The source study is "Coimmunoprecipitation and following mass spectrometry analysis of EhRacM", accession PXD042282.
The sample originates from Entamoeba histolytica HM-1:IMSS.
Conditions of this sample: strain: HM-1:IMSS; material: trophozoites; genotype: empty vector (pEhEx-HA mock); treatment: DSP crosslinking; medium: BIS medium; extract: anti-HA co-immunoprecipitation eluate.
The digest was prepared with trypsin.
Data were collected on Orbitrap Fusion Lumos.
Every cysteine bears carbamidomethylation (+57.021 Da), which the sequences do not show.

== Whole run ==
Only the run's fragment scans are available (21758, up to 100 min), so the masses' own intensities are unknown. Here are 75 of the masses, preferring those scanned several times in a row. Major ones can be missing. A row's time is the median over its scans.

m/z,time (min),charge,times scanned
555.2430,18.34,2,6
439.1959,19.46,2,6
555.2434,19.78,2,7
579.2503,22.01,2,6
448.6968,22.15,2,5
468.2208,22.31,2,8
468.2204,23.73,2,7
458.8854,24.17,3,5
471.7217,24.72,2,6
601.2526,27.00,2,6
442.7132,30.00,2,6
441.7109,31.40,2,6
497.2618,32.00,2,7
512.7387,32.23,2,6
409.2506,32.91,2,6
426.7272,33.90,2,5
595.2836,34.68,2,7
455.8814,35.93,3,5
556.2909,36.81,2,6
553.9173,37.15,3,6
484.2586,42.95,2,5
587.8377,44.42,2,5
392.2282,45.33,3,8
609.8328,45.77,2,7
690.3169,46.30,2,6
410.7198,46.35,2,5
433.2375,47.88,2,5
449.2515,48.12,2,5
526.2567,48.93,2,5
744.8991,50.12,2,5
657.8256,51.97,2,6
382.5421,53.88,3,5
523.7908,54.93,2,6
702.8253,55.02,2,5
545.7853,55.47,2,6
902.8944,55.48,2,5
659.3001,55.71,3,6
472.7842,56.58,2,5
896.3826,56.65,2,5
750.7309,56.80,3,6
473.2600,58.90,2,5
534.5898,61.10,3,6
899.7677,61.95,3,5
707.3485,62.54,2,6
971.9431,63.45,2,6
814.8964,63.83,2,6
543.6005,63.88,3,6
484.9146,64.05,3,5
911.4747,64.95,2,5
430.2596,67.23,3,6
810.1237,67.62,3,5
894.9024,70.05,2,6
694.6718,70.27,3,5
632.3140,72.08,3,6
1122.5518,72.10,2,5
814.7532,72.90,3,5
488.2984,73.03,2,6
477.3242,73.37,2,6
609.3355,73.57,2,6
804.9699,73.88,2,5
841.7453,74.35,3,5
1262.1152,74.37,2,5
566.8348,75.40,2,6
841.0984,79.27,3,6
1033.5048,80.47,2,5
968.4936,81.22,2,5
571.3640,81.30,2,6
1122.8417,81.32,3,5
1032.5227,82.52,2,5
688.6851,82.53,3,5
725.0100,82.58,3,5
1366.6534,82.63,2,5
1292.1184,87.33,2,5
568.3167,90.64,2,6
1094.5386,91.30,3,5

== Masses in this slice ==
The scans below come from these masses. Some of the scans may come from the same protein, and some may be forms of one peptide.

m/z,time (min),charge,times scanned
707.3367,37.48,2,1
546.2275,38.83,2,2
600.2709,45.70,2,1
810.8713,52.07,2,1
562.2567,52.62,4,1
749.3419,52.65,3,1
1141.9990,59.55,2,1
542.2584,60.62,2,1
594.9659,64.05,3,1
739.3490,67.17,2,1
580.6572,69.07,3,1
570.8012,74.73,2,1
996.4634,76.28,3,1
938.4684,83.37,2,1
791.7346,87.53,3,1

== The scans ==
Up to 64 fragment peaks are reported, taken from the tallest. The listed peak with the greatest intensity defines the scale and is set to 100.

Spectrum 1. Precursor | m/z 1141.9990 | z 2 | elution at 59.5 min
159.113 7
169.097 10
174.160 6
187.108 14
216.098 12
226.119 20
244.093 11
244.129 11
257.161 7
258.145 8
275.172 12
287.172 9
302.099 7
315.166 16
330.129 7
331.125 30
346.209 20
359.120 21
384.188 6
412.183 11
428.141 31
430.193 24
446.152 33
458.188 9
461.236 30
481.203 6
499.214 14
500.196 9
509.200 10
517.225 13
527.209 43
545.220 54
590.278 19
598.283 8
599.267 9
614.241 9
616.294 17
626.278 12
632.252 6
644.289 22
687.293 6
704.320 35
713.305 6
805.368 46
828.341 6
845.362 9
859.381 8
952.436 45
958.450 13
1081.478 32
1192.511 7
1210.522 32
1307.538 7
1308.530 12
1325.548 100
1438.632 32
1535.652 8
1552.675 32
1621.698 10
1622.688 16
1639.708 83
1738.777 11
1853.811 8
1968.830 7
Best match: VSGADDVSNIDEEFTNEDAQK
Est. probability: 0.99
Peak labels: y11 at 1325.548, y14 at 1639.708, b6 at 545.220, y7 at 805.368, y8 at 952.436, b6-H2O at 527.209, y6 at 704.320, y10 at 1210.522, y13 at 1552.675, y12 at 1438.632, y9 at 1081.478, y4 at 461.236, int. SGAD at 331.125, b5 at 430.193, b7 at 644.289, int. NED at 359.120, b3-H2O at 226.119, y3 at 346.209, y5 at 590.278, a7 at 616.294, b4 at 315.166, y14-NH3 at 1622.688, b2 at 187.108, b10 at 958.450, a6 at 517.225, int. TN at 216.098, y2 at 275.172, y11-NH3 at 1308.530, b7-H2O at 626.278, y15 at 1738.777, b3 at 244.129, b5-H2O at 412.183, int. NE at 244.093, b2-H2O at 169.097, y14-H2O at 1621.698, a4 at 287.172, b9 at 845.362, y2-NH3 at 258.145, y16 at 1853.811, y13-NH3 at 1535.652, y17 at 1968.830, int. DDV at 330.129, y2-H2O at 257.161, int. ADD at 302.099, y10-H2O at 1192.511, y11-H2O at 1307.538, a2 at 159.113, b9-NH3 at 828.341, y6-NH3 at 687.293, b8-H2O at 713.305

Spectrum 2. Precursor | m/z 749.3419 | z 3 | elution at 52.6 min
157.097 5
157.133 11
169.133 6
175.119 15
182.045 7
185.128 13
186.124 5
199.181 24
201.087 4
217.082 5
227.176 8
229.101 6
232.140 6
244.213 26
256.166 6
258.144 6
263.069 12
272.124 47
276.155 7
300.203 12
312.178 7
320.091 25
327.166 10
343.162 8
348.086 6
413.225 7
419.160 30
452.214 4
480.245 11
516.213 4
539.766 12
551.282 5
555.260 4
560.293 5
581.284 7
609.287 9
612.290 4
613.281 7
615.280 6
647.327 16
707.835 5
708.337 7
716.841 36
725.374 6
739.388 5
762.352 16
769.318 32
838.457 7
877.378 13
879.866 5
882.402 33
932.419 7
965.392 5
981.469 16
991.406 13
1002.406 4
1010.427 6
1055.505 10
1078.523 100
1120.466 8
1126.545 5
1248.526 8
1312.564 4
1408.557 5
Best match: IINFHNVCGAENDDSFTHR
Est. probability: 0.99
Peak labels: a2 at 199.181, y6 at 762.352, y5 at 647.327, b8-NH3 at 981.469, y1 at 175.119, y7 at 877.378, b9 at 1055.505, y11 at 1248.526, b2 at 227.176, y9 at 1120.466, y3 at 413.225, b7 at 838.457, y2 at 312.178, y17^2 at 1010.427, y4 at 560.293, b6 at 739.388, y12 at 1408.557, b10 at 1126.545, y15^2 at 879.866, b10-NH3^2 at 555.260

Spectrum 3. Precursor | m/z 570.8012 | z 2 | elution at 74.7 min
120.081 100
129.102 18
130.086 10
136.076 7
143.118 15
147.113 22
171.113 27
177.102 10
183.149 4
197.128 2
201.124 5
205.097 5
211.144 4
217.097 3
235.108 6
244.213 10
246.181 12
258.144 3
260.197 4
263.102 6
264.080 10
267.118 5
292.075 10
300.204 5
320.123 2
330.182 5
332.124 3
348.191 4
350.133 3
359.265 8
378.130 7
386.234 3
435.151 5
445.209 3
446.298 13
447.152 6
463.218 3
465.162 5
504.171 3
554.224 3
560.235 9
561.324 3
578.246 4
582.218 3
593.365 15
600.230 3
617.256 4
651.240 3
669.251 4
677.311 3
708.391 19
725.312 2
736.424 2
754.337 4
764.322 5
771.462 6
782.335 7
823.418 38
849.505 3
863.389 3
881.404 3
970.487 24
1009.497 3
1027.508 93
Best match: IGFDDFSLVK
Est. probability: 0.99
Peak labels: imm F at 120.081, y9 at 1027.508, y7 at 823.418, b2 at 171.113, y8 at 970.487, y1 at 147.113, y6 at 708.391, y1-H2O at 129.102, y5 at 593.365, a2 at 143.118, y4 at 446.298, y2 at 246.181, int. GF-CO at 177.102, y1-NH3 at 130.086, y3 at 359.265, int. FDD at 378.130, b7 at 782.335, int. FS at 235.108, int. FD at 263.102, b7-H2O at 764.322, int. SL at 201.124, int. GF at 205.097, int. DDFS at 465.162, int. GFDD at 435.151, int. FSL-H2O at 330.182, int. FSL at 348.191, a7 at 754.337, int. DFS at 350.133, int. DFS-H2O at 332.124, int. DFSL at 463.218, y9-H2O at 1009.497, int. FS-H2O at 217.097, int. GFD at 320.123

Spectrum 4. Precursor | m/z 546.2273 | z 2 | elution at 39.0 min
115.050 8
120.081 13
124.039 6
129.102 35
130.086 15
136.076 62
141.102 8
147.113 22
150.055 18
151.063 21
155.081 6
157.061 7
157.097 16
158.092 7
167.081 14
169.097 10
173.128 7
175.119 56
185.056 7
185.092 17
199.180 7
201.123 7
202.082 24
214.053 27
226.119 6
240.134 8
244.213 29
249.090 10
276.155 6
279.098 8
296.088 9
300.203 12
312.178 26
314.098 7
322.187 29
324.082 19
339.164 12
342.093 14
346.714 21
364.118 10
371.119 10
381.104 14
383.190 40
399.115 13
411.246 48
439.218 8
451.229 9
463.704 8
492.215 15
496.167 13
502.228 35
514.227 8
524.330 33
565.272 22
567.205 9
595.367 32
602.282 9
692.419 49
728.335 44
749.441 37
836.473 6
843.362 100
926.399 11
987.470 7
Best match: TM(ox)DYNEFR
Est. probability: 0.99
Peak labels: y6 at 843.362, imm Y at 136.076, y1 at 175.119, y5 at 728.335, y2 at 322.187, y4 at 565.272, b2-CH4SO at 185.092, imm F at 120.081, y7-CH4SO at 926.399, b2 at 249.090, b3 at 364.118, y3 at 451.229, prec-CH4SO^2 at 514.227, y1-NH3 at 158.092

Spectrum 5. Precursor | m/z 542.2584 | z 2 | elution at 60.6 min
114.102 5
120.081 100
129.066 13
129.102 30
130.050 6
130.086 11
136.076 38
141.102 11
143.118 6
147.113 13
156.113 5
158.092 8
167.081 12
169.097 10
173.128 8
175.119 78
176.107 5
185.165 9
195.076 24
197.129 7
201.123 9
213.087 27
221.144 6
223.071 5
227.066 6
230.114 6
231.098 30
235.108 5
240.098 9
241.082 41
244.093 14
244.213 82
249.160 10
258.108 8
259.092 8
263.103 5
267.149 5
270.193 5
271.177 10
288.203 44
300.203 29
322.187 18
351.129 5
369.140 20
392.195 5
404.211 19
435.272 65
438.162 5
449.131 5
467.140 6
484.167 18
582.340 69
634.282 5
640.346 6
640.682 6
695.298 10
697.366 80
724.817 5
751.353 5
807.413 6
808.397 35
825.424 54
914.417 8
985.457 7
Best match: EEQDFFLR
Est. probability: 0.99
Peak labels: imm F at 120.081, y5 at 697.366, y1 at 175.119, y4 at 582.340, y3 at 435.272, y6 at 825.424, y2 at 288.203, b2-H2O at 241.082, y6-NH3 at 808.397, a2 at 231.098, b3-H2O at 369.140, y6-H2O^2 at 404.211, b4-H2O at 484.167, int. QD at 244.093, y2-NH3 at 271.177, int. EQ-H2O at 240.098, int. EQ at 258.108, b2 at 259.092, y1-NH3 at 158.092, int. EQ-CO at 230.114, y6-H2O at 807.413, y2-H2O at 270.193, int. DF at 263.103, int. DF-CO at 235.108

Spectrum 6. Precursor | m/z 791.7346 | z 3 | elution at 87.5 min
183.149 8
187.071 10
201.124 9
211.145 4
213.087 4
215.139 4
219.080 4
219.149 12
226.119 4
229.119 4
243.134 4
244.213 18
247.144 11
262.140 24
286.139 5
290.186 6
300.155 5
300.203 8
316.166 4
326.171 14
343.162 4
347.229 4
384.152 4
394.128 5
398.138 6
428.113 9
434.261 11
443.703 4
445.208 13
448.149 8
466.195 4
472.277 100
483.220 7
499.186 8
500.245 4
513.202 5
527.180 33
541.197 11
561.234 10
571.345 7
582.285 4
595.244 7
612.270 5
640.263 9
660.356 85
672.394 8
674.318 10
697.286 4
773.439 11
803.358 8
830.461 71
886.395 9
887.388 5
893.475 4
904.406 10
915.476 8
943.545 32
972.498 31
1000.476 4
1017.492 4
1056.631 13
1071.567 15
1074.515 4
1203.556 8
Best match: AM(ox)NDLLETLGEVVGNETVPIDK
Est. probability: 0.99
Peak labels: y4 at 472.277, y9 at 972.498, y2 at 262.140, y10 at 1071.567, int. PID at 326.171, b6 at 674.318, b5 at 561.234, b8 at 904.406, b8-H2O at 886.395, b4 at 448.149, b11 at 1203.556, y8 at 915.476, y6 at 672.394, b7 at 803.358, y5 at 571.345, int. GEV at 286.139, int. LGE at 300.155, b8-NH3 at 887.388, b2 at 219.080, b4-CH4SO at 384.152, int. NDL at 343.162, b10 at 1074.515, b9 at 1017.492

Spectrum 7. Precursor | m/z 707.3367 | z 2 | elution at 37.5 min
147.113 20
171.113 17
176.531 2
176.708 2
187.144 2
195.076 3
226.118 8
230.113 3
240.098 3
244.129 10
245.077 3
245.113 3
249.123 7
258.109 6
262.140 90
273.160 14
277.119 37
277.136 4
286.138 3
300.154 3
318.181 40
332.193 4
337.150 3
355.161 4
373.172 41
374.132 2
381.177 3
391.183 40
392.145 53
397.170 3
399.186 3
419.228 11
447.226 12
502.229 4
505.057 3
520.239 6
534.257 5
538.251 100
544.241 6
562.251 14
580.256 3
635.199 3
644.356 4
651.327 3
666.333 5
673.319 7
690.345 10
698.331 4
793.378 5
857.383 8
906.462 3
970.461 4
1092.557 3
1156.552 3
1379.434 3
Best match: QESVIM(ox)NTYGQK
Est. probability: 0.45
Peak labels: y1 at 147.113, y7 at 857.383, b2 at 258.109, y3 at 332.193, prec-H2O^2 at 698.331, y8 at 970.461, a2 at 230.113, b2-H2O at 240.098

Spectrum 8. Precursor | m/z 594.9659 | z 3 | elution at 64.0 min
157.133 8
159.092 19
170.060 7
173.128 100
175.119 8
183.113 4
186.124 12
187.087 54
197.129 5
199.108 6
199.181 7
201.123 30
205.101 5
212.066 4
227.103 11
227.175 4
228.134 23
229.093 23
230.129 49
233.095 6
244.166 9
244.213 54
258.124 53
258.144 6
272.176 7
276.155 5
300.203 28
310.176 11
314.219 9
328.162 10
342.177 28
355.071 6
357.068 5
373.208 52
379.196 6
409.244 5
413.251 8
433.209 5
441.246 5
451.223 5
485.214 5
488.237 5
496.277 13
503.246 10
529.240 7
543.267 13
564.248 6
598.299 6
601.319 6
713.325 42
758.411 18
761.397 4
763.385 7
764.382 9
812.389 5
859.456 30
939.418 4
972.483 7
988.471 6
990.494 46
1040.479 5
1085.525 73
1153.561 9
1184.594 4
Best match: AWLNNVPSHYLDPEK
Est. probability: 0.99
Peak labels: y9 at 1085.525, b2 at 258.124, y3 at 373.208, a2 at 230.129, int. PSHYLD at 713.325, int. LNN at 342.177, imm W at 159.092, y9^2 at 543.267, int. NNV at 328.162, y6 at 764.382, int. HYLD at 529.240, y13^2 at 763.385, y8 at 988.471, int. PSHYL at 598.299, y5 at 601.319, y2-H2O at 258.144, int. PSHY at 485.214, y2 at 276.155, y4 at 488.237, int. LNNV at 441.246, y7^2 at 451.223, y10 at 1184.594
Likely interfering peptide: SIMTYVSVYK, charge 2, m/z 595.81; its peaks: b2 at 201.123, y2 at 310.176, y3 at 409.244, b4 at 433.209, y4 at 496.277, y6 at 758.411, y7 at 859.456, y8 at 990.494

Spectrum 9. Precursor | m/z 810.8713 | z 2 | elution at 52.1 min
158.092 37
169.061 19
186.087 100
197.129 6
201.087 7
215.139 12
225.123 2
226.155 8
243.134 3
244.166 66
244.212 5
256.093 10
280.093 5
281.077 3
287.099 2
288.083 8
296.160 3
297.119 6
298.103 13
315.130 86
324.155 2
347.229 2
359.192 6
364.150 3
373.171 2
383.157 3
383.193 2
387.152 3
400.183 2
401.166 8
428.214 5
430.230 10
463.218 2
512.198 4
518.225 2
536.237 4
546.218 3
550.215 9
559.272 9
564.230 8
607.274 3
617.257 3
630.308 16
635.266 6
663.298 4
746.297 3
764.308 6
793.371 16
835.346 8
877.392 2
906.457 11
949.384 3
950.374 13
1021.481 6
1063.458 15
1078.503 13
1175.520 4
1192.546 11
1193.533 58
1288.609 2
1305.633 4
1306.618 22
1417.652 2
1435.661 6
Best match: LDLEECINEEQTK
Est. probability: 0.40
Peak labels: y8 at 1021.481, y3-NH3 at 359.192
Likely interfering peptide: NAEINGDLYAEADPK, charge 2, m/z 810.38; its peaks: b2 at 186.087, y2 at 244.166, b3 at 315.130, b4 at 428.214, y4 at 430.230, y5 at 559.272, y6 at 630.308, y7 at 793.371, y8 at 906.457, y10 at 1078.503, y11 at 1192.546, y12 at 1305.633

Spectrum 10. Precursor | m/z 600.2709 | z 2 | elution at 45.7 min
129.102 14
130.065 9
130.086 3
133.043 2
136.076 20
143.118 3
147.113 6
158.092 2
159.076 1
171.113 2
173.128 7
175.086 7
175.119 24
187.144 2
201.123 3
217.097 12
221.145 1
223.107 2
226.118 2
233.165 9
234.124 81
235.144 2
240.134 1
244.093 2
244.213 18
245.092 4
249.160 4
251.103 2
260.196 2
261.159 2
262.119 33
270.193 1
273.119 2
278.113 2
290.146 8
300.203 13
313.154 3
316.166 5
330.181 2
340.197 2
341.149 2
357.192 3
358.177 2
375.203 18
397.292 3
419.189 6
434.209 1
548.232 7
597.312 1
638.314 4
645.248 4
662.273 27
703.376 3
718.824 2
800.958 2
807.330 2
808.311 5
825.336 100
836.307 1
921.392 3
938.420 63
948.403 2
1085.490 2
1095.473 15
Best match: NFIYNEEDR
Est. probability: 0.99
Peak labels: y6 at 825.336, a2 at 234.124, y7 at 938.420, b2 at 262.119, y5 at 662.273, y1 at 175.119, imm Y at 136.076, b3 at 375.203, int. FI-CO at 233.165, y2 at 290.146, y4 at 548.232, y3 at 419.189, y6-NH3 at 808.311, y5-NH3 at 645.248, b2-NH3 at 245.092, b3-H2O at 357.192, y7-NH3 at 921.392, y1-NH3 at 158.092, b3-NH3 at 358.177, y8 at 1085.490, int. FI at 261.159, int. YN at 278.113, y6-H2O at 807.330, int. NE at 244.093, y2-NH3 at 273.119

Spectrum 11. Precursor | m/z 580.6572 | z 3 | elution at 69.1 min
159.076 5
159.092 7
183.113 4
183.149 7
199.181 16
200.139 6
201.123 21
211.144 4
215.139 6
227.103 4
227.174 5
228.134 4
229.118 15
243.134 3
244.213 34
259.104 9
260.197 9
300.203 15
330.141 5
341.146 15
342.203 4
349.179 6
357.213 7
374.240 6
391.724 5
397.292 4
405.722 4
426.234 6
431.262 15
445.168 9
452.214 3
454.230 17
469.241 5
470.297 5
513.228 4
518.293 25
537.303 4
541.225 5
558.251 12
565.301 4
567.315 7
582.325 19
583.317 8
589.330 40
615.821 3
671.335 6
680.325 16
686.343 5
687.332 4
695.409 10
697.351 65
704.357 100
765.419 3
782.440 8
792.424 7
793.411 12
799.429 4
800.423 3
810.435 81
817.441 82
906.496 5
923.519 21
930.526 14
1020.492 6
Best match: DLKPENILIDASGNIK
Est. probability: 0.99
Peak labels: y7 at 704.357, y8 at 817.441, b7 at 810.435, b6 at 697.351, y6 at 589.330, y5 at 518.293, a2 at 201.123, b8 at 923.519, int. PENI at 454.230, int. IL-CO at 199.181, b6-NH3 at 680.325, int. PEN at 341.146, b2 at 229.118, y4 at 431.262, y9 at 930.526, b7-NH3 at 793.411, int. SGN at 259.104, y2 at 260.197, a7 at 782.440, b3 at 357.213, b7-H2O at 792.424, b10-H2O^2 at 567.315, y3 at 374.240, int. NI-CO at 200.139, b6^2 at 349.179, int. AS at 159.076, b8-NH3 at 906.496, y7-H2O at 686.343, int. ASGN at 330.141, int. KPEN at 469.241, int. IL at 227.174, int. NI at 228.134, y7-NH3 at 687.332, int. LID at 342.203, int. PE at 227.103, b5-H2O at 565.301, b7^2 at 405.722, y8-H2O at 799.429, y8-NH3 at 800.423

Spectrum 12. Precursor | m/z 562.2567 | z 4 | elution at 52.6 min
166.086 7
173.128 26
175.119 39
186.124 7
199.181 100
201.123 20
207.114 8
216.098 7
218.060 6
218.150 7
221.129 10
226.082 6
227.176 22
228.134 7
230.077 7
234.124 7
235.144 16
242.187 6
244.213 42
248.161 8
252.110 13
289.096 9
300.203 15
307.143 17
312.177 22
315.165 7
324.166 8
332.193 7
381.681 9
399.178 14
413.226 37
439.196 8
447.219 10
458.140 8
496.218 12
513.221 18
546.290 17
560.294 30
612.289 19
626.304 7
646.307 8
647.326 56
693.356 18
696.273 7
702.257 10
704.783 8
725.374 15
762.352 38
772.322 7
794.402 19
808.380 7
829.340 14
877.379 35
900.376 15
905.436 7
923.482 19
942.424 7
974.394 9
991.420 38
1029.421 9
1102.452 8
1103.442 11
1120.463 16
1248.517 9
The same neutral mass as scan 2, at another charge and at about the same time. Shared peaks include scan 2's y2, y3, y4, y5, y6, y7, y9 and y11.
Best match: IINFHNVCGAENDDSFTHR
Est. probability: 0.99
Peak labels: a2 at 199.181, y5 at 647.326, y1 at 175.119, y6 at 762.352, y8 at 991.420, y3 at 413.226, y7 at 877.379, y4 at 560.294, y2 at 312.177, b2 at 227.176, int. NFHN at 513.221, y9 at 1120.463, int. NFH at 399.178, int. HN at 252.110, y8^2 at 496.218, y9-NH3 at 1103.442, y6^2 at 381.681, y8-NH3 at 974.394, int. CGA at 289.096, y11 at 1248.517, y12^2 at 704.783, y3^2 at 207.114, y7^2 at 439.196, y9-H2O at 1102.452, y5^2 at 324.166, int. IN at 228.134, y5-H2O^2 at 315.165, int. ND at 230.077, y12-NH3^2 at 696.273, int. CG at 218.060

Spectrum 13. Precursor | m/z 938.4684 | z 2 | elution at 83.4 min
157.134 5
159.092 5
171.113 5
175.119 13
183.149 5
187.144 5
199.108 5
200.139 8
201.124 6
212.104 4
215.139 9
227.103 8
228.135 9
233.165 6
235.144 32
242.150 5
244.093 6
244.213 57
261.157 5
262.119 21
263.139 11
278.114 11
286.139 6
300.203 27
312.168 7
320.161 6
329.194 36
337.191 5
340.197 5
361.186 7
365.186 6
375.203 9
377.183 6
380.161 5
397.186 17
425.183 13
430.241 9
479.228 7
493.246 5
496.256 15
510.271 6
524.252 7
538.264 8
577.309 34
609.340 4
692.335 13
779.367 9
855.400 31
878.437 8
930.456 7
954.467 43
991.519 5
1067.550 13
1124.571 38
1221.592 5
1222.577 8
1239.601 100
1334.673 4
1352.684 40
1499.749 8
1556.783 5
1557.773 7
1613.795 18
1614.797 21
Best match: VYGGFLN(deam)GIVYDFTPGR
Est. probability: 0.99
Peak labels: y11 at 1239.601, y8 at 954.467, y12 at 1352.684, y10 at 1124.571, y3 at 329.194, y5 at 577.309, a2 at 235.144, y7 at 855.400, int. GGF at 262.119, y15 13C at 1614.797, y15 at 1613.795, a5 at 496.256, y9 at 1067.550, y6 at 692.335, y1 at 175.119, int. YGGF at 425.183, int. YGG at 278.114, b2 at 263.139, y4 at 430.241, int. GGFL at 375.203, y13 at 1499.749, y11-NH3 at 1222.577, y3-NH3 at 312.168, b5 at 524.252, y14 13C at 1557.773, int. LN(deam)G at 286.139, b4 at 377.183, b3 at 320.161, int. FL-CO at 233.165, y14 at 1556.783, y11-H2O at 1221.592, int. FL at 261.157, int. TP at 199.108, int. GI at 171.113, y12-H2O at 1334.673

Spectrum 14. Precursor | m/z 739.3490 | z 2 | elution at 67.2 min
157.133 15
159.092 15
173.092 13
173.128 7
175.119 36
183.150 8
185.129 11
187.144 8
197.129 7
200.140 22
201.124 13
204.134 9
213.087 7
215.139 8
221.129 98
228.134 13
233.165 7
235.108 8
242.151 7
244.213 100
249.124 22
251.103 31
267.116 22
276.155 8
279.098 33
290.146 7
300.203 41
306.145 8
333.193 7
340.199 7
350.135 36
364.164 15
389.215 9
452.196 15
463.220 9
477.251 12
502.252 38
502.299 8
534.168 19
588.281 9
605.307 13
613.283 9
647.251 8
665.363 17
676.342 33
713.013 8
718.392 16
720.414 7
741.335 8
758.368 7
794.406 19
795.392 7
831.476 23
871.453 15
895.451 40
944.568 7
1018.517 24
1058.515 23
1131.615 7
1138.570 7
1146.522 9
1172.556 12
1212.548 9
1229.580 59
Best match: TFGNYTEYLVDR
Est. probability: 0.99
Peak labels: a2 at 221.129, y10 at 1229.580, y7 at 895.451, y1 at 175.119, y8 at 1058.515, b2 at 249.124, y6 at 794.406, y5 at 665.363, y9 at 1172.556, y3 at 389.215, y10-NH3 at 1212.548, b3 at 306.145, y4 at 502.299, y2 at 290.146

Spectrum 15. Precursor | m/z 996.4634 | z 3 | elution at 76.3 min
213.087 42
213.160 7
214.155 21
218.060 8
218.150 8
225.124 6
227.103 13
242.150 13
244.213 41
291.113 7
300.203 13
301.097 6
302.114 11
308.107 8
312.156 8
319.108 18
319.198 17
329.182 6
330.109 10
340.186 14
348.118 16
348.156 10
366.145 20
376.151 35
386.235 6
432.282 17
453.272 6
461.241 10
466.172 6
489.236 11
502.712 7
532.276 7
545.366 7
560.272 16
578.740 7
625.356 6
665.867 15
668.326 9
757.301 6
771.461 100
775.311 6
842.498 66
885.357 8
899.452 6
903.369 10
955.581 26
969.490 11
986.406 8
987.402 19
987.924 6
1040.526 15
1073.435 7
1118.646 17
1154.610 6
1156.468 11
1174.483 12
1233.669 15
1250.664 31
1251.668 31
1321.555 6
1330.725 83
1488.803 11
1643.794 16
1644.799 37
Best match: QLSSEDDQTSTFCGTPDYLAPEILTAK
Est. probability: 0.99
Peak labels: y7 at 771.461, y12 at 1330.725, y8 at 842.498, int. PD at 213.087, int. PDY at 376.151, y9 at 955.581, a2 at 214.155, int. CGT at 319.108, y10 at 1118.646, y4 at 432.282, y3 at 319.198, int. PDYLA at 560.272, y11 at 1233.669, y12^2 at 665.867, int. PEI at 340.186, int. PE at 227.103, b2 at 242.150, b11-H2O at 1174.483, y14 at 1488.803, int. PDYL at 489.236, b8 at 903.369, int. FC at 308.107, int. CG at 218.060, b3-NH3 at 312.156, b8-H2O at 885.357, b9-H2O at 986.406, y2 at 218.150, y5 at 545.366, b10-H2O at 1073.435, int. TFCG at 466.172, b7-H2O at 757.301, b12-H2O at 1321.555, b7 at 775.311, y7^2 at 386.235, int. PEIL at 453.272, int. CGT-H2O at 301.097, b2-NH3 at 225.124, b3 at 329.182, int. PEILTA at 625.356

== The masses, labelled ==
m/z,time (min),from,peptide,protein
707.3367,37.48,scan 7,QESVIM(ox)NTYGQK (only a guess),"ethanolamine kinase (C4LT28), if the peptide is right"
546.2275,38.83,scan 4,TM(ox)DYNEFR,ethanolamine kinase (C4LT28)
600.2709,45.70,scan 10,NFIYNEEDR,ethanolamine kinase (C4LT28)
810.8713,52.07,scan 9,LDLEECINEEQTK (only a guess),"non-specific serine/threonine protein kinase (A0A8U0WQ28), if the peptide is right"
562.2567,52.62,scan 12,IINFHNVCGAENDDSFTHR,ethanolamine kinase (C4LT28)
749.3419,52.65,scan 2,IINFHNVCGAENDDSFTHR,ethanolamine kinase (C4LT28)
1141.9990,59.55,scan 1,VSGADDVSNIDEEFTNEDAQK,non-specific serine/threonine protein kinase (A0A8U0WQ28)
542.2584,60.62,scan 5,EEQDFFLR,ethanolamine kinase (C4LT28)
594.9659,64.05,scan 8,AWLNNVPSHYLDPEK,ethanolamine kinase (C4LT28)
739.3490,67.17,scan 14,TFGNYTEYLVDR,ethanolamine kinase (C4LT28)
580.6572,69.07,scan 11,DLKPENILIDASGNIK,non-specific serine/threonine protein kinase (A0A8U0WQ28)
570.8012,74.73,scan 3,IGFDDFSLVK,non-specific serine/threonine protein kinase (A0A8U0WQ28)
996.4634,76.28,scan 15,QLSSEDDQTSTFCGTPDYLAPEILTAK,non-specific serine/threonine protein kinase (A0A8U0WQ28)
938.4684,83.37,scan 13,VYGGFLN(deam)GIVYDFTPGR,ethanolamine kinase (C4LT28)
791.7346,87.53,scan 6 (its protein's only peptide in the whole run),AM(ox)NDLLETLGEVVGNETVPIDK,UEV domain-containing protein (C4LZT6) (rests on one peptide)

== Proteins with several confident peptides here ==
- Scans 1, 3, 11 and 15: 4 peptides of non-specific serine/threonine protein kinase (EHI_004790, A0A8U0WQ28). These scans cover residues 17-26, 145-160, 169-195 and 298-318 of its 347 residues. Scan 9 may belong here too.
- Scans 2, 4, 5, 8, 10, 12, 13 and 14: 7 peptides of ethanolamine kinase (EHI_148580, C4LT28). These scans cover residues 10-28, 94-105, 119-143, 177-191, 234-242 and 282-289 of its 358 residues. Scan 7 may belong here too.